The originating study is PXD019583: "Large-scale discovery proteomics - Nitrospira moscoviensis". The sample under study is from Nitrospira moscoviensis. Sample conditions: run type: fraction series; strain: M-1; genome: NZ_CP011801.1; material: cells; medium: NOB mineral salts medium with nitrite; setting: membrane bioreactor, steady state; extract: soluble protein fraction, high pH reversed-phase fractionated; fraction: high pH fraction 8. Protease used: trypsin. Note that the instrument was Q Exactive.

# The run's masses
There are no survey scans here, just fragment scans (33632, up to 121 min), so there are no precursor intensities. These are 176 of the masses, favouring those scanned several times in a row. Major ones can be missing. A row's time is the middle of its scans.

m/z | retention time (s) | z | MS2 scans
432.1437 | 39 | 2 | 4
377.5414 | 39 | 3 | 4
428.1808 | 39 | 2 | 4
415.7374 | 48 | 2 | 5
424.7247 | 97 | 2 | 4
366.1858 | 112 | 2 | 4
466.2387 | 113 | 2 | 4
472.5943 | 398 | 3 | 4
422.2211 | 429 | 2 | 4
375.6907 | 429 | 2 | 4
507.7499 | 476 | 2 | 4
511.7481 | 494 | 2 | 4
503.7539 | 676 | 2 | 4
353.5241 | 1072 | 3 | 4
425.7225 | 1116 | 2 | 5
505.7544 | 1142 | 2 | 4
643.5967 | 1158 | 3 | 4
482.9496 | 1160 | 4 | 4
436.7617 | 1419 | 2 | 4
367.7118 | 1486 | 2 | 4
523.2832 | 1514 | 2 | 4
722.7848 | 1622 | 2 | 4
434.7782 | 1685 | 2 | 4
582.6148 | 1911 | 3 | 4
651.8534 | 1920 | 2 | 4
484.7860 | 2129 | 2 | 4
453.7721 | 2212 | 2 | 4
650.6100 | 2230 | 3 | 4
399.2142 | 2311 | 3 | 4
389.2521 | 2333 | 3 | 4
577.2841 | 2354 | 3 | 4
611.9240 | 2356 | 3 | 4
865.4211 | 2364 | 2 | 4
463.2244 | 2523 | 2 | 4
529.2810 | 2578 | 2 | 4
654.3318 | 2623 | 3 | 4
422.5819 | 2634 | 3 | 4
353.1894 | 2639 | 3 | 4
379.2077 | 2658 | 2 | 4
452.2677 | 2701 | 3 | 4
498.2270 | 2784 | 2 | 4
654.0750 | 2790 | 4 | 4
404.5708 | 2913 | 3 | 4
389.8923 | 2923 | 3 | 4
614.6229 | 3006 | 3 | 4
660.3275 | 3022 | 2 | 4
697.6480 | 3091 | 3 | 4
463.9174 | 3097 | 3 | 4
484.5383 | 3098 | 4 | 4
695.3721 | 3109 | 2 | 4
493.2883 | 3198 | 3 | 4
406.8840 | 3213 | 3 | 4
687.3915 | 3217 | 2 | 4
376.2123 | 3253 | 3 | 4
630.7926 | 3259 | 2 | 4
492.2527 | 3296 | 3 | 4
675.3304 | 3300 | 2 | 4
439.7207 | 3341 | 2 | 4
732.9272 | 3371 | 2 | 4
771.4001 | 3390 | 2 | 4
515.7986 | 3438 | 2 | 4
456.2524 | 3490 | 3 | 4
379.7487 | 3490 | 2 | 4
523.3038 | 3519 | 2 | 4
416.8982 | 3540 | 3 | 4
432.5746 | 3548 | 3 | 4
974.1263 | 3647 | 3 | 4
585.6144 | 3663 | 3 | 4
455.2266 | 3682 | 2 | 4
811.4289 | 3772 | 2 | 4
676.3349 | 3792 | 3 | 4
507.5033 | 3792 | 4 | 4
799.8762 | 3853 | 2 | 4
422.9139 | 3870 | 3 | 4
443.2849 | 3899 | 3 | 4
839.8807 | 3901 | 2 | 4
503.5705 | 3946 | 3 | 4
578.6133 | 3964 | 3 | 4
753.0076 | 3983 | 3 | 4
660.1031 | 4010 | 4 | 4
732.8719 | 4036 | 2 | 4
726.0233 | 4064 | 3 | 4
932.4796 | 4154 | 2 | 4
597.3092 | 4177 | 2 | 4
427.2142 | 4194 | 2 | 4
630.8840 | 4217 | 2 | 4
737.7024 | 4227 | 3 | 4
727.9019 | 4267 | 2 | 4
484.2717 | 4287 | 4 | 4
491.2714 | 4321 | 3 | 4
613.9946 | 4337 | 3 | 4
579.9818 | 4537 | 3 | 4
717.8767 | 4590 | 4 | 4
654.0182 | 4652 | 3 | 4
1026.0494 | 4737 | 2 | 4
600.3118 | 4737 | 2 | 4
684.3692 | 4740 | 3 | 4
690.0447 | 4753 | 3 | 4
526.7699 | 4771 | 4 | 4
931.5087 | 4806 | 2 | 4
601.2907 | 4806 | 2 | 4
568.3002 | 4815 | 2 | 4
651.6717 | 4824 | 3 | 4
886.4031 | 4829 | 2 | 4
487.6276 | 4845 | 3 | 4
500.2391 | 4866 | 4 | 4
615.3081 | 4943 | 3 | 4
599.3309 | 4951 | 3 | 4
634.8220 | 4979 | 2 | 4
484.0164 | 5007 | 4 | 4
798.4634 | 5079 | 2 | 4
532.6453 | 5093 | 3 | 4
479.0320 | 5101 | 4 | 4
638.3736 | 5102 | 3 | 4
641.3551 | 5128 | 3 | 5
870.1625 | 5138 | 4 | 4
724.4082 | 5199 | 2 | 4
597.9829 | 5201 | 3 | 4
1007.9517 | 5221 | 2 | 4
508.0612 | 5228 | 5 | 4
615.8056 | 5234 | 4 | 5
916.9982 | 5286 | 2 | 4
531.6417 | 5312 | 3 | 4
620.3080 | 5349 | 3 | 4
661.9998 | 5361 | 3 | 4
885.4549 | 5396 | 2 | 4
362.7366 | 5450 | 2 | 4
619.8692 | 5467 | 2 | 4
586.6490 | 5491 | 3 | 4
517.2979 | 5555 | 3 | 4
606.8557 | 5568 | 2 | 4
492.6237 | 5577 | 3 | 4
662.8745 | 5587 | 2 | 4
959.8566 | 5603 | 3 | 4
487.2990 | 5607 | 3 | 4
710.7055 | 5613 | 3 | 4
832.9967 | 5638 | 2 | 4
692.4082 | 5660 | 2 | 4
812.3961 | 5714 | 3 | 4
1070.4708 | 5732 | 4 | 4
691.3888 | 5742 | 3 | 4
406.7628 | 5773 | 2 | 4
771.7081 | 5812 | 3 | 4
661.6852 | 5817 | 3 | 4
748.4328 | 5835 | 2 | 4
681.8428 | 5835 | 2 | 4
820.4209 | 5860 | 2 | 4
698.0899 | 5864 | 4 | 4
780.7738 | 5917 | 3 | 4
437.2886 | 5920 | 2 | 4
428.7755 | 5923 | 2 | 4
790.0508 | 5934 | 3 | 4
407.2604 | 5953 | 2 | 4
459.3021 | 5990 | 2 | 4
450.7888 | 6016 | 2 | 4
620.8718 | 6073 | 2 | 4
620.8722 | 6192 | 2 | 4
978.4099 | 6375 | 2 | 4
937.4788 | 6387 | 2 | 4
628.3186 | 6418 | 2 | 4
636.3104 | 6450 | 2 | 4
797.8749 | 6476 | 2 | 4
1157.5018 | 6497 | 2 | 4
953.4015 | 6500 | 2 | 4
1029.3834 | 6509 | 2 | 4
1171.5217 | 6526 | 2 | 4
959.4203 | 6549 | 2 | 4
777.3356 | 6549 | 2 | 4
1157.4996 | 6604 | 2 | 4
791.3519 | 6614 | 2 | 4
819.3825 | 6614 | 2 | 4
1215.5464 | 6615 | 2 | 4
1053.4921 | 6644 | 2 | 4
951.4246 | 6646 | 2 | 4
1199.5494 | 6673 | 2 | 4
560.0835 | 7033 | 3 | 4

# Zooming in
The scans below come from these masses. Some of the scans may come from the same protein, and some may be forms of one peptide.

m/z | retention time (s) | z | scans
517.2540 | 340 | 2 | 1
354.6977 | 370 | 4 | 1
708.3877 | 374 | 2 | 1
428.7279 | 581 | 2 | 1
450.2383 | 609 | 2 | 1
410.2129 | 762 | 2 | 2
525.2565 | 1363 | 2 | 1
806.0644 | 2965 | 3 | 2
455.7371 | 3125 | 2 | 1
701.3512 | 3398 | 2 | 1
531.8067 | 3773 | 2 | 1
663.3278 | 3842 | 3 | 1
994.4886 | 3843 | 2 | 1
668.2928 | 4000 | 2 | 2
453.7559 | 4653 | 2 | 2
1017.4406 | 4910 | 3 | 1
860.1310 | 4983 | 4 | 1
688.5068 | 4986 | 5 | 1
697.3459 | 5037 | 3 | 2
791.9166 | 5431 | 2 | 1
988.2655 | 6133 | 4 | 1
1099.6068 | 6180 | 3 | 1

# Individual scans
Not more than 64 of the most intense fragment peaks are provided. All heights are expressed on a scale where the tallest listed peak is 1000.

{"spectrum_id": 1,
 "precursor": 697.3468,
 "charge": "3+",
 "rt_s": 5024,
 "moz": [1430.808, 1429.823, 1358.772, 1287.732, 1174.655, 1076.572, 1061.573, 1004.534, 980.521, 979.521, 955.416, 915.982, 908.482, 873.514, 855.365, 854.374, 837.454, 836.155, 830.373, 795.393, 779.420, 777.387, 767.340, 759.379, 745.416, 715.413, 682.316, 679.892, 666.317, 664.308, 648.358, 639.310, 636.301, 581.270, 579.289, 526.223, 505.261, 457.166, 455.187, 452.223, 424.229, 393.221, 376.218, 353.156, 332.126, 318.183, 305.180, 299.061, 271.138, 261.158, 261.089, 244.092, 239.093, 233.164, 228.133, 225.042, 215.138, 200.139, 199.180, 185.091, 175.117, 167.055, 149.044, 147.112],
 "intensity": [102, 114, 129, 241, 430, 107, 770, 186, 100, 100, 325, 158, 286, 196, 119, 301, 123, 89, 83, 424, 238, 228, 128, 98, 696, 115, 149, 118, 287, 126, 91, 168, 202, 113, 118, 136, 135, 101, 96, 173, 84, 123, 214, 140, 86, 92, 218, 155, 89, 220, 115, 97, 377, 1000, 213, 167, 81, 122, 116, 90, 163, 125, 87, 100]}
Suggested sequence: GASHVETLINLTSMMEASAK
Reliability: 0.99
Source protein: Lipoprotein (NITMOv2_4118, A0A0K2GHS3)
Fragment matches:
m/z 795.393: b8
m/z 955.416: y9
m/z 854.374: y8
m/z 908.482: b9
m/z 777.387: b8-H2O
m/z 305.180: y3
m/z 376.218: y4
m/z 636.301: y6
m/z 452.223: b5
m/z 639.310: y12-H2O 2+
m/z 682.316: b7
m/z 353.156: b4
m/z 505.261: y5
m/z 767.340: y7
m/z 664.308: b7-H2O
m/z 200.139: y2-H2O
m/z 581.270: b6
m/z 147.112: y1
m/z 332.126: internal-MEA
m/z 424.229: a5

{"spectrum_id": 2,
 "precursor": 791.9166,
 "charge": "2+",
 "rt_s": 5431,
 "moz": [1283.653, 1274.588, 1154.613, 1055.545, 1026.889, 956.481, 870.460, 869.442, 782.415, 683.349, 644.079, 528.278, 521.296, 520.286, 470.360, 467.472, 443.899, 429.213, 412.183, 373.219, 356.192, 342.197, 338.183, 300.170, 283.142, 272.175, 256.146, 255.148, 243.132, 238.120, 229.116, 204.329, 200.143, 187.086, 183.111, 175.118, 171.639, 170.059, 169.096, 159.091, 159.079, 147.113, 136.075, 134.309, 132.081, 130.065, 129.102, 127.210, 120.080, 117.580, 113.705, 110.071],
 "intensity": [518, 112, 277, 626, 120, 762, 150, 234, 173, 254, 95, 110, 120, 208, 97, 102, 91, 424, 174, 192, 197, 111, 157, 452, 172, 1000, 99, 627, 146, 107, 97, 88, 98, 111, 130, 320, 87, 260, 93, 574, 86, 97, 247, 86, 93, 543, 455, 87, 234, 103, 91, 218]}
Suggested sequence: WLEVVSSVYFPTR
Reliability: 0.99
Source protein: Uncharacterized protein (NITMOv2_3622, A0A0K2GGQ1)
Fragment matches:
m/z 272.175: a2
m/z 956.481: y8
m/z 1055.545: y9
m/z 159.091: imm W
m/z 1283.653: y11
m/z 300.170: b2
m/z 429.213: b3
m/z 175.118: y1
m/z 1154.613: y10
m/z 683.349: y5
m/z 136.075: imm Y
m/z 869.442: y7
m/z 120.080: imm F
m/z 520.286: y4
m/z 356.192: y3-NH3
m/z 373.219: y3
m/z 782.415: y6
m/z 243.132: internal-LE
m/z 528.278: b4
m/z 229.116: internal-EV

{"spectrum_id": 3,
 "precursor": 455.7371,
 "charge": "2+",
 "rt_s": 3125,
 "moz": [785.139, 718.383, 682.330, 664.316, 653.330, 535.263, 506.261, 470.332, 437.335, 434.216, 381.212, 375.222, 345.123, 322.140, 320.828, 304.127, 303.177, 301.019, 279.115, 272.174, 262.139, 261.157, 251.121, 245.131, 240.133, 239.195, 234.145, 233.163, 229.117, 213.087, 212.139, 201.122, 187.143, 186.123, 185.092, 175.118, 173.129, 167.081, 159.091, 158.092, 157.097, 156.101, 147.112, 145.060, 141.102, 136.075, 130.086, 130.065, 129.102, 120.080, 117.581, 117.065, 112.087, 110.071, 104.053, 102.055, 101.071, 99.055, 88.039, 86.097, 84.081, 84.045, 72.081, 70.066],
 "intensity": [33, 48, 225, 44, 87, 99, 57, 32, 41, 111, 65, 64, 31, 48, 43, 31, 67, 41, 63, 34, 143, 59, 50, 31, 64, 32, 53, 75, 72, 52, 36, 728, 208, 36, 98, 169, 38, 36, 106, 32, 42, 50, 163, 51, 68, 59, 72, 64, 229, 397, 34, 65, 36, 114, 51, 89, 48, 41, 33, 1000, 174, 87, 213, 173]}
Suggested sequence: GSLFMIDK
Reliability: 0.99
Source protein: Uncharacterized protein (NITMOv2_3622, A0A0K2GGQ1)
Fragment matches:
m/z 86.097: imm L/I
m/z 120.080: imm F
m/z 129.102: y1-H2O
m/z 84.081: imm K-NH3
m/z 147.112: y1
m/z 262.139: y2
m/z 653.330: y5
m/z 130.086: y1-NH3
m/z 117.065: a2
m/z 240.133: b3-H2O
m/z 375.222: y3
m/z 506.261: y4
m/z 145.060: b2
m/z 104.053: imm M
m/z 88.039: imm D

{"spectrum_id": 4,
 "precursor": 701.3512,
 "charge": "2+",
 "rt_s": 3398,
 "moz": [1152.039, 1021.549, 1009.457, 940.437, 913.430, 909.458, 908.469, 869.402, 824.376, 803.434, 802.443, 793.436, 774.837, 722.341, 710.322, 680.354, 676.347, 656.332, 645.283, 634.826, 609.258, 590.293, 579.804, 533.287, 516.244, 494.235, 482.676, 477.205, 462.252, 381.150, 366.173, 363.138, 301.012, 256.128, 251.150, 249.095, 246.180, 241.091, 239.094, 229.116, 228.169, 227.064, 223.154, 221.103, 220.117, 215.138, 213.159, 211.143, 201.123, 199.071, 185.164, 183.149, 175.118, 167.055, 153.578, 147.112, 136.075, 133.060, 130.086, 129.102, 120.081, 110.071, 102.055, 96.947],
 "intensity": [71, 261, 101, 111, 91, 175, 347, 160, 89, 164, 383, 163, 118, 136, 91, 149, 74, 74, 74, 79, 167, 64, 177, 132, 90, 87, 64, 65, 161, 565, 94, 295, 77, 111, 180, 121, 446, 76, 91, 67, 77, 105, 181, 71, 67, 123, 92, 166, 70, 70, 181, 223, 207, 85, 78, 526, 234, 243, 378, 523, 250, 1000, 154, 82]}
Suggested sequence: DQHLDLFASEVK
Reliability: 0.99
Source protein: Lipoprotein (NITMOv2_4118, A0A0K2GHS3)
Fragment matches:
m/z 110.071: imm H
m/z 381.150: b3
m/z 147.112: y1
m/z 129.102: y1-H2O
m/z 246.180: y2
m/z 130.086: y1-NH3
m/z 908.469: y8
m/z 363.138: b3-H2O
m/z 1021.549: y9
m/z 120.081: imm F
m/z 223.154: internal-HL-CO
m/z 251.150: internal-HL
m/z 579.804: y10 2+
m/z 609.258: b5
m/z 793.436: y7
m/z 462.252: y4
m/z 869.402: b7
m/z 102.055: imm E
m/z 680.354: y6
m/z 722.341: b6
m/z 533.287: y5
m/z 940.437: b8
m/z 227.064: b2-NH3
m/z 1009.457: b9-H2O
m/z 366.173: internal-HLD
m/z 494.235: b4
m/z 634.826: y11-H2O 2+
m/z 228.169: y2-H2O
m/z 201.123: internal-LD-CO
m/z 229.116: internal-LD
m/z 477.205: b4-NH3

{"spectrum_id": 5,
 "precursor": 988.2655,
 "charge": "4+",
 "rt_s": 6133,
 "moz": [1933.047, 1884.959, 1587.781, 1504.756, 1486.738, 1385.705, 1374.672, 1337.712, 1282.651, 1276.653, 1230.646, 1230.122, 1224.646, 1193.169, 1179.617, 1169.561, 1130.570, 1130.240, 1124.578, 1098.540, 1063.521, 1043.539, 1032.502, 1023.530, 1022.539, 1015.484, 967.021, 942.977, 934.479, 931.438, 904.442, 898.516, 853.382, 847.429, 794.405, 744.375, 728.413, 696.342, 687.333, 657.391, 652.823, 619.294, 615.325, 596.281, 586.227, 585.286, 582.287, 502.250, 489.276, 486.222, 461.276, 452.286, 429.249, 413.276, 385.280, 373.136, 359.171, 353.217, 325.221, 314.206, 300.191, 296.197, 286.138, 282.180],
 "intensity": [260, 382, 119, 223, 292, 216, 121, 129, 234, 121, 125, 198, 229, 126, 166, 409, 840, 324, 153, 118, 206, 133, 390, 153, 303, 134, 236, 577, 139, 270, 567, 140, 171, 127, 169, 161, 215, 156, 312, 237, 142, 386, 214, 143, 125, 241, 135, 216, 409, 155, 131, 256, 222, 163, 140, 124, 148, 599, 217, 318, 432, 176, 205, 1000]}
Suggested sequence: VSLLFPPTWHPSQPYLSLPSLTGFLHQGGVSDVSQR picked at isotope +2
Reliability: 0.90
Source protein: Uncharacterized protein (NITMOv2_3622, A0A0K2GGQ1)
Fragment matches:
m/z 282.180: b3-H2O
m/z 1130.570: y31 3+ 13C
m/z 942.977: y18 2+
m/z 904.442: y9
m/z 300.191: b3
m/z 489.276: y4
m/z 1169.561: y11
m/z 1032.502: y10
m/z 619.294: internal-PPTWH
m/z 1884.959: y18
m/z 1130.240: y31 3+
m/z 314.206: internal-SLL
m/z 1486.738: y14
m/z 585.286: y11 2+
m/z 657.391: b6
m/z 1282.651: y12
m/z 1385.705: y26 2+
m/z 296.197: internal-SLL-H2O
m/z 794.405: b14 2+
m/z 413.276: b4
m/z 1023.530: b18-H2O 2+
m/z 1124.578: b20 2+
m/z 385.280: a4
m/z 934.479: y18-NH3 2+
m/z 1015.484: y10-NH3
m/z 461.276: internal-SLLF
m/z 847.429: y8
m/z 1587.781: y15

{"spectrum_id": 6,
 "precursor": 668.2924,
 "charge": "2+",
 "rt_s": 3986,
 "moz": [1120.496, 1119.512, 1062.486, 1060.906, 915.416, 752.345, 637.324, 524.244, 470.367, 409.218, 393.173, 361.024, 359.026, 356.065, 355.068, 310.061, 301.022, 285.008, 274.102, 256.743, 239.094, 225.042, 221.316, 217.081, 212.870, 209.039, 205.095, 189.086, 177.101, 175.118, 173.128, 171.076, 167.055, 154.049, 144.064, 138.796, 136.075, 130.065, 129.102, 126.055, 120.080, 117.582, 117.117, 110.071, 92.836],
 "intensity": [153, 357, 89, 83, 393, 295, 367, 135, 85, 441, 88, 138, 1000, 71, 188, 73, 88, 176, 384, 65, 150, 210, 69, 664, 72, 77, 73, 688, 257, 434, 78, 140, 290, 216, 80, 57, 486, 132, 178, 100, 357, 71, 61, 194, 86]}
Suggested sequence: SEGFYDLDAYR
Reliability: 0.99
Source protein: Uncharacterized protein (NITMOv2_3622, A0A0K2GGQ1)
Fragment matches:
m/z 189.086: a2
m/z 217.081: b2
m/z 136.075: imm Y
m/z 409.218: y3
m/z 175.118: y1
m/z 915.416: y7
m/z 274.102: b3
m/z 637.324: y5
m/z 1119.512: y9
m/z 120.080: imm F
m/z 177.101: internal-GF-CO
m/z 524.244: y4
m/z 1062.486: y8
m/z 205.095: internal-GF

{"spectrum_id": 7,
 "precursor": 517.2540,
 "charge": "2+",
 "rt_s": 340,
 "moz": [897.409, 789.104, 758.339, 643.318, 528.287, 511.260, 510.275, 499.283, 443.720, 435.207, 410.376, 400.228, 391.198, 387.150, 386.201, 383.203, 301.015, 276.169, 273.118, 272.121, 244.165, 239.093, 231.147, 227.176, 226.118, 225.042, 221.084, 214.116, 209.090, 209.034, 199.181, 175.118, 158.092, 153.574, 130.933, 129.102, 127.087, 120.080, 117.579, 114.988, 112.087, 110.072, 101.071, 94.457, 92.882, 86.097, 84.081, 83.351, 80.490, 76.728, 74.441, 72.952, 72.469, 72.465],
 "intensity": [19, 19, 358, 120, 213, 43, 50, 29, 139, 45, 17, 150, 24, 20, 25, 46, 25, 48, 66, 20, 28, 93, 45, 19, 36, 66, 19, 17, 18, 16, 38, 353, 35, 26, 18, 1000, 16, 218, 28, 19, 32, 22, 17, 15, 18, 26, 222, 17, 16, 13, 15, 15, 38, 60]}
Suggested sequence: FKDDQPQR
Reliability: 0.99
Source protein: Lipoprotein (NITMOv2_4118, A0A0K2GHS3)
Fragment matches:
m/z 758.339: y6
m/z 175.118: y1
m/z 84.081: imm K-NH3
m/z 120.080: imm F
m/z 528.287: y4
m/z 400.228: y3
m/z 443.720: y7 2+
m/z 643.318: y5
m/z 510.275: y4-H2O
m/z 276.169: b2
m/z 383.203: y3-NH3
m/z 435.207: y7-NH3 2+
m/z 511.260: y4-NH3
m/z 226.118: internal-QP
m/z 158.092: y1-NH3
m/z 112.087: imm R-NH3
m/z 391.198: b3
m/z 101.071: imm Q

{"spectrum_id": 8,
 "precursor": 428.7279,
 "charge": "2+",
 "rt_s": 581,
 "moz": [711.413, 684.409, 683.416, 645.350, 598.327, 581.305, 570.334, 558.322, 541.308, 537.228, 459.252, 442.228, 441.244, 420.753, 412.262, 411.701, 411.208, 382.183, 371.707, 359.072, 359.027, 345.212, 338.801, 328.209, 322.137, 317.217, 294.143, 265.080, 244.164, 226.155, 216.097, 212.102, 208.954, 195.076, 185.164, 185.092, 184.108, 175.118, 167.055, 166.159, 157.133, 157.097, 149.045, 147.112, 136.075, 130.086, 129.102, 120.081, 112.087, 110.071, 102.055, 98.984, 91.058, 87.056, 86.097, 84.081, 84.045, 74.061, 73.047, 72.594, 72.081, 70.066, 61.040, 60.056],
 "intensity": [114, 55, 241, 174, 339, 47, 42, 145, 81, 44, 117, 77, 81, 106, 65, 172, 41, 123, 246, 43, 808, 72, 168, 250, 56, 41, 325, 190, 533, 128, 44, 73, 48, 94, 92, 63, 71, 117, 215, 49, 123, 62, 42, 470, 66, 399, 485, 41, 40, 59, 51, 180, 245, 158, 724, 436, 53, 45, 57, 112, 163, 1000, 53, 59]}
Suggested sequence: no confident match

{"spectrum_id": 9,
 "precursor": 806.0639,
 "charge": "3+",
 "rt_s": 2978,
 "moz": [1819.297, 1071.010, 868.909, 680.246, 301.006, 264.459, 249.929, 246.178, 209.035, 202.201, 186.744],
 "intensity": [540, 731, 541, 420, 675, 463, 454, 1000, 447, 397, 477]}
Suggested sequence: FKDDQPQRDQHLDLFASEVK
Reliability: 0.60
Source protein: Lipoprotein (NITMOv2_4118, A0A0K2GHS3), if the peptide is right
Fragment matches:
m/z 246.178: y2
m/z 1071.010: y18 2+
m/z 868.909: b14 2+

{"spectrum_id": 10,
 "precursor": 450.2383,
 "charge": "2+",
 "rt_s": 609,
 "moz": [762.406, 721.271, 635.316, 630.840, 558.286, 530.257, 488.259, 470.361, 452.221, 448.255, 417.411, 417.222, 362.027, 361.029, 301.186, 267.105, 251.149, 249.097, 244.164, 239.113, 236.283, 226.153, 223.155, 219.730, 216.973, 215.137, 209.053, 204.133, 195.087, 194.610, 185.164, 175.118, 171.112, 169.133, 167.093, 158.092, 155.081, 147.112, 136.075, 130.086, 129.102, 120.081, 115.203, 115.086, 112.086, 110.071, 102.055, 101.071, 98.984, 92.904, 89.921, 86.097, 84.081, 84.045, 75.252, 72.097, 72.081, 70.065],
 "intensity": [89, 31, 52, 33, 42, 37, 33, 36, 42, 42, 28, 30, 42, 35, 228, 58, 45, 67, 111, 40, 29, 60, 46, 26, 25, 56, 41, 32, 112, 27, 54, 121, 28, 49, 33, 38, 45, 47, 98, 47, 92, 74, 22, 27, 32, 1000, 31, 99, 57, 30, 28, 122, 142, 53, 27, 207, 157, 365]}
Suggested sequence: HGGTVFGPK
Reliability: 0.99
Source protein: Large ribosomal subunit protein uL4 (rplD, A0A0K2G9L7)
Fragment matches:
m/z 110.071: imm H
m/z 70.065: imm P
m/z 301.186: y3
m/z 72.081: imm V
m/z 84.081: imm K-NH3
m/z 195.087: b2
m/z 244.164: y2
m/z 129.102: y1-H2O
m/z 762.406: y8
m/z 120.081: imm F
m/z 226.153: y2-H2O
m/z 147.112: y1
m/z 130.086: y1-NH3
m/z 155.081: internal-GP
m/z 448.255: y4
m/z 452.221: b5
m/z 167.093: a2

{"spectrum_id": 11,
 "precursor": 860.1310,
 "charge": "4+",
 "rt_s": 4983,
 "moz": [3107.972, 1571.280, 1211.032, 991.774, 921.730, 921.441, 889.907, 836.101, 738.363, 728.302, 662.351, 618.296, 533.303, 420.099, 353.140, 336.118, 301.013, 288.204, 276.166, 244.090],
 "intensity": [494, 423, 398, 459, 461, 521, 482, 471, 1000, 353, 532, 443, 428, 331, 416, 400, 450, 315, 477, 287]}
Suggested sequence: GYDQPLNDLHNQFHAFDDNLC[Carbamidomethyl]C[Carbamidomethyl]VEKETR picked at isotope +2
Reliability: 0.55
Source protein: Lipoprotein (NITMOv2_4118, A0A0K2GHS3), if the peptide is right
Fragment matches:
m/z 662.351: y5
m/z 921.441: y7
m/z 276.166: y2
m/z 533.303: y4
m/z 336.118: b3

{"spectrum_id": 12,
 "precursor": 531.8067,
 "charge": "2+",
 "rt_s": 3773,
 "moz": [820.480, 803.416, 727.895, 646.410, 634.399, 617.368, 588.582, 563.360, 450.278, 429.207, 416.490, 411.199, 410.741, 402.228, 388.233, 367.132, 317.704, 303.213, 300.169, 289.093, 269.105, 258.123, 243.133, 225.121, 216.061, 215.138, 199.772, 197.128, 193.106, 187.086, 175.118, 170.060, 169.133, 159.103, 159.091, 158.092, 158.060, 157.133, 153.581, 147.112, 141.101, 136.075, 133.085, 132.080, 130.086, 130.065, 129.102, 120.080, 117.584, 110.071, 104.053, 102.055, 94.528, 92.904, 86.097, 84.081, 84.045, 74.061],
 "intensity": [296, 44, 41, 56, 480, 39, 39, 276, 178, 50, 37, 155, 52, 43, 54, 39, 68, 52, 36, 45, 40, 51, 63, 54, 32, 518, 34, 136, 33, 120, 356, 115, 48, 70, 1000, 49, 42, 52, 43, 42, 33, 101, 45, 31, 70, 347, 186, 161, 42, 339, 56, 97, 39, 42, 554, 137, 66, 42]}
Suggested sequence: ELWAIFKR
Reliability: 0.99
Source protein: Lipoprotein (NITMOv2_4118, A0A0K2GHS3)
Fragment matches:
m/z 159.091: imm W
m/z 86.097: imm L/I
m/z 215.138: a2
m/z 634.399: y5
m/z 175.118: y1
m/z 820.480: y6
m/z 563.360: y4
m/z 450.278: y3
m/z 120.080: imm F
m/z 411.199: b3-H2O
m/z 84.081: imm K-NH3
m/z 102.055: a1
m/z 317.704: y5 2+
m/z 84.045: imm E-H2O
m/z 243.133: b2
m/z 225.121: b2-H2O
m/z 303.213: y2
m/z 410.741: y6 2+
m/z 258.123: internal-WA
m/z 429.207: b3
m/z 158.092: y1-NH3
m/z 402.228: y6-NH3 2+
m/z 617.368: y5-NH3
m/z 300.169: internal-LW

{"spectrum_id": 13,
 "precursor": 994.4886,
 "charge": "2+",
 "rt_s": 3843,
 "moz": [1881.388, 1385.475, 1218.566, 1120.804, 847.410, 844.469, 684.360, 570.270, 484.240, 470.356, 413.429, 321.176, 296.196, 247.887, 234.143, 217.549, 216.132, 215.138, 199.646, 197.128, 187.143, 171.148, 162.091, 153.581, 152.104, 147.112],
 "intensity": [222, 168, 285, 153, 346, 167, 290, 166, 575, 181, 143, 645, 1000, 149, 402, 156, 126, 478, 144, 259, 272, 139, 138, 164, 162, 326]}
Suggested sequence: LTVVDNQFSHYSIYSSK
Reliability: 0.99
Source protein: Uncharacterized protein (NITMOv2_3622, A0A0K2GGQ1)
Fragment matches:
m/z 296.196: b3-H2O
m/z 321.176: y3
m/z 484.240: y4
m/z 215.138: b2
m/z 234.143: y2
m/z 847.410: y7
m/z 147.112: y1
m/z 684.360: y6
m/z 1218.566: y10
m/z 187.143: a2
m/z 197.128: b2-H2O
m/z 216.132: y2-H2O

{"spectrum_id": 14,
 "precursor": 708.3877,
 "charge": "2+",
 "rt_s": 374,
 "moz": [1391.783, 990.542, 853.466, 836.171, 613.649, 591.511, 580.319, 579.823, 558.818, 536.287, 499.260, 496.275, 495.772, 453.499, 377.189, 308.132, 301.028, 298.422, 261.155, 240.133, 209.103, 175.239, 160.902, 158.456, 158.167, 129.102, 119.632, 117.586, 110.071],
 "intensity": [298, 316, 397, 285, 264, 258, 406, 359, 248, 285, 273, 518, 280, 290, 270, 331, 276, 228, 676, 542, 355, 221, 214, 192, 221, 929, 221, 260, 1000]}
Suggested sequence: EKPAHALAVTHNK
Reliability: 0.90
Source protein: Lipoprotein (NITMOv2_4118, A0A0K2GHS3)
Fragment matches:
m/z 110.071: imm H
m/z 129.102: y1-H2O
m/z 261.155: y2
m/z 240.133: b2-H2O
m/z 580.319: y5-H2O
m/z 579.823: y11 2+
m/z 990.542: y9
m/z 495.772: y9 2+
m/z 499.260: y4
m/z 377.189: internal-PAHA

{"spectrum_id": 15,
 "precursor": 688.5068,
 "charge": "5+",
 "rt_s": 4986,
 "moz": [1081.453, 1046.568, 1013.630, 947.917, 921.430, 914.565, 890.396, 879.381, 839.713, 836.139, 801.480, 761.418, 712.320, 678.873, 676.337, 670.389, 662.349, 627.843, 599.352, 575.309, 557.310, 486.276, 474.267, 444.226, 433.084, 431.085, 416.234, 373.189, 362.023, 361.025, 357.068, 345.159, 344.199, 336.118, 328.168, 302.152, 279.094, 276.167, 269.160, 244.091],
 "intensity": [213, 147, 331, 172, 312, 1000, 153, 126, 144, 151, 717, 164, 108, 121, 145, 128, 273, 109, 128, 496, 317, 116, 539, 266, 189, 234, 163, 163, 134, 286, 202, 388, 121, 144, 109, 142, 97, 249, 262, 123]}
Suggested sequence: GYDQPLNDLHNQFHAFDDNLC[Carbamidomethyl]C[Carbamidomethyl]VEKETR picked at isotope +3
Reliability: 0.55
Source protein: Lipoprotein (NITMOv2_4118, A0A0K2GHS3), if the peptide is right
Fragment matches:
m/z 662.349: y5
m/z 276.167: y2
m/z 761.418: y6
m/z 336.118: b3
m/z 712.320: y11 2+

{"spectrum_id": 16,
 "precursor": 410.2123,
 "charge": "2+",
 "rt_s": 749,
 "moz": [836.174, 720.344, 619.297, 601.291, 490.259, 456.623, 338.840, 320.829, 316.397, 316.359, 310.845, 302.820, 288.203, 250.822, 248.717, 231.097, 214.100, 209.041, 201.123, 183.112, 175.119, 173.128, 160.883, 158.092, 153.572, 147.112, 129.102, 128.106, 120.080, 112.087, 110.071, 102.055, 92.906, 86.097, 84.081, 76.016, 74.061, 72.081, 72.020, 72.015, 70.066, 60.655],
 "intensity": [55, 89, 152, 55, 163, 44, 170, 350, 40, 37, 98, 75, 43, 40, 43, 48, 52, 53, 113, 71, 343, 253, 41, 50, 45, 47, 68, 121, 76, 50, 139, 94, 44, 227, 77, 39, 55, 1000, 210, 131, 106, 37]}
Suggested sequence: VTESLDR
Reliability: 0.95
Source protein: Uncharacterized protein (NITMOv2_3622, A0A0K2GGQ1)
Fragment matches:
m/z 72.081: imm V
m/z 175.119: y1
m/z 173.128: a2
m/z 86.097: imm L/I
m/z 490.259: y4
m/z 619.297: y5
m/z 201.123: b2
m/z 102.055: imm E
m/z 720.344: y6
m/z 183.112: b2-H2O
m/z 601.291: y5-H2O
m/z 74.061: imm T
m/z 158.092: y1-NH3
m/z 112.087: imm R-NH3
m/z 231.097: internal-TE

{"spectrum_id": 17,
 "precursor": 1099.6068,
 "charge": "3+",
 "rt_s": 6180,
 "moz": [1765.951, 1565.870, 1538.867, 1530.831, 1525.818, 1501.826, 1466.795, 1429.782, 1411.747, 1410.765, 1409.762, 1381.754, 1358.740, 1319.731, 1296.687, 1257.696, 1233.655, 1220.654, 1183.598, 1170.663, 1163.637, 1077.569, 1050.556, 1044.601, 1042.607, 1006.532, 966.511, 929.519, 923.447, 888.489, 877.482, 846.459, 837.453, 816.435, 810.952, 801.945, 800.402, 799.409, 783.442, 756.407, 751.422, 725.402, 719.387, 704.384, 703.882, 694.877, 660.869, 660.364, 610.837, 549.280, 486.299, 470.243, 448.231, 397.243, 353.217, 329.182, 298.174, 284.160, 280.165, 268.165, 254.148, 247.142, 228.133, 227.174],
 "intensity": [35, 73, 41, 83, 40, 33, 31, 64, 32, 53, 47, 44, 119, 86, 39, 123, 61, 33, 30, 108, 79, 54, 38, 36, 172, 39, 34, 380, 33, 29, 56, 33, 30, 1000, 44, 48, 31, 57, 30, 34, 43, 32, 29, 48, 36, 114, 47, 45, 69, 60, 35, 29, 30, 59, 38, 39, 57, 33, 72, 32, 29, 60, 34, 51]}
Suggested sequence: FVPSIVGDRPDLIGVSITATSQIIPGLTLC[Carbamidomethyl]R picked at isotope +1
Reliability: 0.99
Source protein: Uncharacterized protein (NITMOv2_3622, A0A0K2GGQ1)
Fragment matches:
m/z 816.435: y7
m/z 929.519: y8
m/z 1042.607: y9
m/z 1257.696: y11
m/z 1358.740: y12
m/z 1170.663: y10
m/z 1530.831: y14
m/z 1565.870: b15
m/z 280.165: internal-PSI-H2O
m/z 1429.782: y13
m/z 247.142: b2
m/z 549.280: y4
m/z 397.243: internal-VPSI
m/z 298.174: internal-PSI
m/z 799.409: y7-NH3
m/z 1410.765: b13 13C
m/z 227.174: internal-LI
m/z 1409.762: b13
m/z 329.182: internal-SQI
m/z 1296.687: b12
m/z 1050.556: b10-H2O
m/z 1765.951: b17
m/z 284.160: internal-VPS
m/z 1411.747: y13-H2O
m/z 725.402: b14-NH3 2+
m/z 268.165: internal-IPG
m/z 1466.795: b14
m/z 783.442: b15 2+
m/z 1183.598: b11
m/z 448.231: y3
m/z 719.387: y6

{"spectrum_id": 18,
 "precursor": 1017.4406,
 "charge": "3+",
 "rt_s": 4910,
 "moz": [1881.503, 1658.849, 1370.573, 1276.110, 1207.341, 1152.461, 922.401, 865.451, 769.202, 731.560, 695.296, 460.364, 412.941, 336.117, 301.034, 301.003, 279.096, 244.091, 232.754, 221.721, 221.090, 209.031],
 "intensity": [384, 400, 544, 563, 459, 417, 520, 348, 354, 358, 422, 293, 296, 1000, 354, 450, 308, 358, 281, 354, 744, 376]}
Suggested sequence: GYDQPLNDLHNQFHAFDDNLC[Carbamidomethyl]C[Carbamidomethyl]VEK picked at isotope +1
Reliability: 0.85
Source protein: Lipoprotein (NITMOv2_4118, A0A0K2GHS3)
Fragment matches:
m/z 336.117: b3
m/z 221.090: b2
m/z 1370.573: y11
m/z 922.401: y7
m/z 695.296: y5
m/z 1152.461: y9

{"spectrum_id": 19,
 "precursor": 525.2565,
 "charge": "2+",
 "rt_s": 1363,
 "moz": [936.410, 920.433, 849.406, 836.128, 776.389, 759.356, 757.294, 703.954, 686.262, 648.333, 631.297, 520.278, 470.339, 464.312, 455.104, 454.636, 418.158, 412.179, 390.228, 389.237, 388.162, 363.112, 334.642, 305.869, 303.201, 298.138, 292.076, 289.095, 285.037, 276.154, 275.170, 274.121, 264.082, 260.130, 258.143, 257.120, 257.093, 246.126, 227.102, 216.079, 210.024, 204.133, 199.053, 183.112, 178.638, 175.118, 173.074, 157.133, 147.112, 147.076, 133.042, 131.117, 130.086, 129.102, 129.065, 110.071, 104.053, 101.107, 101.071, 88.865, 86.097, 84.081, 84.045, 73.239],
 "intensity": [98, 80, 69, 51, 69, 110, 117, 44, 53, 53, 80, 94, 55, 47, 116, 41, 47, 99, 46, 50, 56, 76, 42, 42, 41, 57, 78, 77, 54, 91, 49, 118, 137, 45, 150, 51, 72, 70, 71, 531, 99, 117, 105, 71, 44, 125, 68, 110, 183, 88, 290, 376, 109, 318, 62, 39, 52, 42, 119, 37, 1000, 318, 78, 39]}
Suggested sequence: LC[Carbamidomethyl]QQMIEK
Reliability: 0.99
Source protein: Uncharacterized protein (NITMOv2_3622, A0A0K2GGQ1)
Fragment matches:
m/z 86.097: imm L/I
m/z 84.081: imm K-NH3
m/z 129.102: y1-H2O
m/z 133.042: imm C(cam)
m/z 147.112: y1
m/z 258.143: y2-H2O
m/z 101.071: imm Q
m/z 274.121: b2
m/z 759.356: y6-NH3
m/z 130.086: y1-NH3
m/z 936.410: y7
m/z 520.278: y4
m/z 276.154: y2
m/z 84.045: imm E-H2O
m/z 246.126: a2
m/z 776.389: y6
m/z 388.162: internal-QQM
m/z 648.333: y5
m/z 104.053: imm M
m/z 389.237: y3
m/z 101.107: imm K

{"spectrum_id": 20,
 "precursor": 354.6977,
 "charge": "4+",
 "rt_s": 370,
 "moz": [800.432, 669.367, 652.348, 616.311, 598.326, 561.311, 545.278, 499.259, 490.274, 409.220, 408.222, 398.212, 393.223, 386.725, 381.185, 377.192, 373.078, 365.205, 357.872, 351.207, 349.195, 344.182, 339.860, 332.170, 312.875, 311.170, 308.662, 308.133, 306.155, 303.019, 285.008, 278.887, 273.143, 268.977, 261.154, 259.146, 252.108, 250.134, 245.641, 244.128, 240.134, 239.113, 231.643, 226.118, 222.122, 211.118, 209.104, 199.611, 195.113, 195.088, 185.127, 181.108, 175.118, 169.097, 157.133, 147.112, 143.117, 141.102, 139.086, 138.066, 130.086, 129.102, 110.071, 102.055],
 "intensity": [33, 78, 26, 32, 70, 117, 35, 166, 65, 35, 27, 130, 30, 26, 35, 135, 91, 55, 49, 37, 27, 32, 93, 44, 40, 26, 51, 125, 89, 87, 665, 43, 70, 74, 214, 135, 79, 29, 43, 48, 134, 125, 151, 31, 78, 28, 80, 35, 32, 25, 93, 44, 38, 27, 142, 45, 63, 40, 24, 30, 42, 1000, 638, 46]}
Suggested sequence: EKPAHALAVTHNK
Reliability: 0.99
Source protein: Lipoprotein (NITMOv2_4118, A0A0K2GHS3)
Fragment matches:
m/z 129.102: y1-H2O
m/z 110.071: imm H
m/z 261.154: y2
m/z 499.259: y4
m/z 377.192: internal-PAHA
m/z 240.134: b2-H2O
m/z 398.212: y3
m/z 561.311: internal-PAHALA
m/z 306.155: internal-PAH
m/z 669.367: y6
m/z 598.326: y5
m/z 273.143: b5-H2O 2+
m/z 490.274: internal-PAHAL
m/z 365.205: b7-H2O 2+
m/z 308.662: b6-H2O 2+
m/z 244.128: y2-NH3
m/z 102.055: a1
m/z 147.112: y1
m/z 130.086: y1-NH3
m/z 545.278: b5-H2O
m/z 409.220: internal-AVTH
m/z 381.185: y3-NH3
m/z 199.611: y3 2+
m/z 800.432: b8-H2O
m/z 616.311: b6-H2O
m/z 393.223: internal-AHAL
m/z 250.134: y4 2+
m/z 408.222: b4-H2O
m/z 169.097: b3-H2O 2+

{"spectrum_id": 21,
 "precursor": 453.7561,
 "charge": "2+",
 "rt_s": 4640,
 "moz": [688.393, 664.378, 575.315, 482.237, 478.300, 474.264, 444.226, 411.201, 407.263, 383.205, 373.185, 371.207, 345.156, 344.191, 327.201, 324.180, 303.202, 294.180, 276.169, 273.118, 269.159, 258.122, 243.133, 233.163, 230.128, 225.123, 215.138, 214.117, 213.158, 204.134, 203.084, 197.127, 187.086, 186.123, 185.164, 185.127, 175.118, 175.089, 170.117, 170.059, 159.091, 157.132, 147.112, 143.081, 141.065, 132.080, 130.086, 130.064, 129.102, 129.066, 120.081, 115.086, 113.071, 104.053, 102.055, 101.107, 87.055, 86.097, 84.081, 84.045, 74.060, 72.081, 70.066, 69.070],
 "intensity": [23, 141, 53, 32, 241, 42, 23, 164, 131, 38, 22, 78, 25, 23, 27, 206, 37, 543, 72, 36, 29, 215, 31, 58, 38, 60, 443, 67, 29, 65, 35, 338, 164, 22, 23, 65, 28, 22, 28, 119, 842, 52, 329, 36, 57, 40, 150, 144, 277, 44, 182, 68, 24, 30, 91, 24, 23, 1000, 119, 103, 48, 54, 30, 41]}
Compared with scan 12, this peptide measures about 156.10 Da lighter. Recurring here: that scan's b2. Moved by the same mass: that scan's y2 to 147.112 (y1 here), y3 to 294.180 (y2 here), y4 to 407.263 (y3 here), y5 to 478.300 (y4 here), y6 to 664.378 (y5 here).
Suggested sequence: ELWAIFK
Reliability: 0.99
Source protein: Lipoprotein (NITMOv2_4118, A0A0K2GHS3)
Fragment matches:
m/z 86.097: imm L/I
m/z 159.091: imm W
m/z 294.180: y2
m/z 215.138: a2
m/z 147.112: y1
m/z 129.102: y1-H2O
m/z 478.300: y4
m/z 258.122: internal-WA
m/z 324.180: y5-NH3 2+
m/z 120.081: imm F
m/z 411.201: b3-H2O
m/z 130.086: y1-NH3
m/z 664.378: y5
m/z 407.263: y3
m/z 84.081: imm K-NH3
m/z 84.045: imm E-H2O
m/z 102.055: a1
m/z 371.207: internal-LWA
m/z 276.169: y2-H2O
m/z 185.127: internal-AI
m/z 225.123: b2-H2O
m/z 157.132: internal-AI-CO
m/z 230.128: internal-WA-CO
m/z 482.237: b4-H2O
m/z 243.133: b2
m/z 101.107: imm K
Probable second peptide in the scan: AAAMVLIITGNVGK [z=3] - b2 143.081, y2 204.134, b3 214.117, y3 303.202, b4 345.156, b5 444.226, y5 474.264, y6 575.315, y7 688.393

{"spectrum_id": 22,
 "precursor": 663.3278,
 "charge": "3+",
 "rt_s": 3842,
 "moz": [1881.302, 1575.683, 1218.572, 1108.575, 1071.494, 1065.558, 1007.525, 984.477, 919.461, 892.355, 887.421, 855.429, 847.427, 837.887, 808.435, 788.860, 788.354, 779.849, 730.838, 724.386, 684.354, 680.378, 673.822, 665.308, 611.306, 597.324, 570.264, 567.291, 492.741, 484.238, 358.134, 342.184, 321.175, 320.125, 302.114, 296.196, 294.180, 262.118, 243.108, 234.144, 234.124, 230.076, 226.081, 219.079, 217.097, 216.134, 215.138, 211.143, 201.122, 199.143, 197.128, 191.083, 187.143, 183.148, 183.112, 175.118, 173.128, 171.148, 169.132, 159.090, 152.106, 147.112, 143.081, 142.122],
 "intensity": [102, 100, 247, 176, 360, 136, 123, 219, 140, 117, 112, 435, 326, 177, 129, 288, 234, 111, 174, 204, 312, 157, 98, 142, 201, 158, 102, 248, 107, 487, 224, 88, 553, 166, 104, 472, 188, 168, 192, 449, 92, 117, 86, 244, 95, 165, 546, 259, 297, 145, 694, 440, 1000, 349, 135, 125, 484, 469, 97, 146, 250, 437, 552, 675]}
The same neutral mass as scan 13, at another charge and at about the same time. Recurring here: that scan's b2, y1, y2, y3, y4, y6 and y10.
Suggested sequence: LTVVDNQFSHYSIYSSK
Reliability: 0.99
Source protein: Uncharacterized protein (NITMOv2_3622, A0A0K2GGQ1)
Fragment matches:
m/z 187.143: a2
m/z 197.128: b2-H2O
m/z 321.175: y3
m/z 215.138: b2
m/z 484.238: y4
m/z 173.128: internal-TV-CO
m/z 296.196: b3-H2O
m/z 171.148: internal-VV-CO
m/z 234.144: y2
m/z 147.112: y1
m/z 684.354: y6
m/z 201.122: internal-TV
m/z 788.860: y13 2+ 13C
m/z 1218.572: y10
m/z 788.354: y13 2+
m/z 358.134: internal-DNQ
m/z 984.477: y8
m/z 243.108: internal-NQ
m/z 837.887: y14 2+
m/z 730.838: y12 2+
m/z 216.134: y2-H2O
m/z 597.324: y5
m/z 199.143: internal-VV
m/z 665.308: y11-NH3 2+
m/z 183.112: internal-TV-H2O
m/z 230.076: internal-DN
m/z 887.421: y15 2+
m/z 492.741: y8 2+
m/z 673.822: y11 2+

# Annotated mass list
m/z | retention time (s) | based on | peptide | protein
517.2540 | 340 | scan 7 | FKDDQPQR | Lipoprotein (A0A0K2GHS3)
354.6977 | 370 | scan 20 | EKPAHALAVTHNK | Lipoprotein (A0A0K2GHS3)
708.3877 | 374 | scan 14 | EKPAHALAVTHNK | Lipoprotein (A0A0K2GHS3)
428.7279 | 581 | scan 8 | unlabelled | -
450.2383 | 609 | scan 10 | HGGTVFGPK | rplD
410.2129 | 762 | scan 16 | VTESLDR | Uncharacterized protein (A0A0K2GGQ1)
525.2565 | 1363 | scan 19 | LC[Carbamidomethyl]QQMIEK | Uncharacterized protein (A0A0K2GGQ1)
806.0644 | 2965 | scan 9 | FKDDQPQRDQHLDLFASEVK (uncertain) | Lipoprotein (A0A0K2GHS3), if the peptide is right
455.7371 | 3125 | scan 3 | GSLFMIDK | Uncharacterized protein (A0A0K2GGQ1)
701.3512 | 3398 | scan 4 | DQHLDLFASEVK | Lipoprotein (A0A0K2GHS3)
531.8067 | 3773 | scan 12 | ELWAIFKR | Lipoprotein (A0A0K2GHS3)
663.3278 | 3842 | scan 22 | LTVVDNQFSHYSIYSSK | Uncharacterized protein (A0A0K2GGQ1)
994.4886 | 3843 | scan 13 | LTVVDNQFSHYSIYSSK | Uncharacterized protein (A0A0K2GGQ1)
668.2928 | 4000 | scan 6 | SEGFYDLDAYR | Uncharacterized protein (A0A0K2GGQ1)
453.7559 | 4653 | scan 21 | ELWAIFK | Lipoprotein (A0A0K2GHS3)
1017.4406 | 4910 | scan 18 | GYDQPLNDLHNQFHAFDDNLC[Carbamidomethyl]C[Carbamidomethyl]VEK picked at isotope +1 | Lipoprotein (A0A0K2GHS3)
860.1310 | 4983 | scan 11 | GYDQPLNDLHNQFHAFDDNLC[Carbamidomethyl]C[Carbamidomethyl]VEKETR picked at isotope +2 (uncertain) | Lipoprotein (A0A0K2GHS3), if the peptide is right
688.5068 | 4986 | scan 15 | GYDQPLNDLHNQFHAFDDNLC[Carbamidomethyl]C[Carbamidomethyl]VEKETR picked at isotope +3 (uncertain) | Lipoprotein (A0A0K2GHS3), if the peptide is right
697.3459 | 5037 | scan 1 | GASHVETLINLTSMMEASAK | Lipoprotein (A0A0K2GHS3)
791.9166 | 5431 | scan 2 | WLEVVSSVYFPTR | Uncharacterized protein (A0A0K2GGQ1)
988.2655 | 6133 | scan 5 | VSLLFPPTWHPSQPYLSLPSLTGFLHQGGVSDVSQR picked at isotope +2 | Uncharacterized protein (A0A0K2GGQ1)
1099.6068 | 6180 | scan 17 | FVPSIVGDRPDLIGVSITATSQIIPGLTLC[Carbamidomethyl]R picked at isotope +1 | Uncharacterized protein (A0A0K2GGQ1)

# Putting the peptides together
- Scans 1, 4, 7, 12, 14, 18, 20 and 21: 7 peptides of Lipoprotein (NITMOv2_4118, A0A0K2GHS3). These scans cover residues 37-56, 63-87, 91-111 and 115-134 of its 144 residues. Scans 9, 11 and 15 may belong here too.
- Scans 2, 3, 5, 6, 13, 16, 17, 19 and 22: 8 peptides of Uncharacterized protein (NITMOv2_3622, A0A0K2GGQ1). These scans cover residues 3-38, 87-93, 110-158, 180-210 and 382-389 of its 593 residues.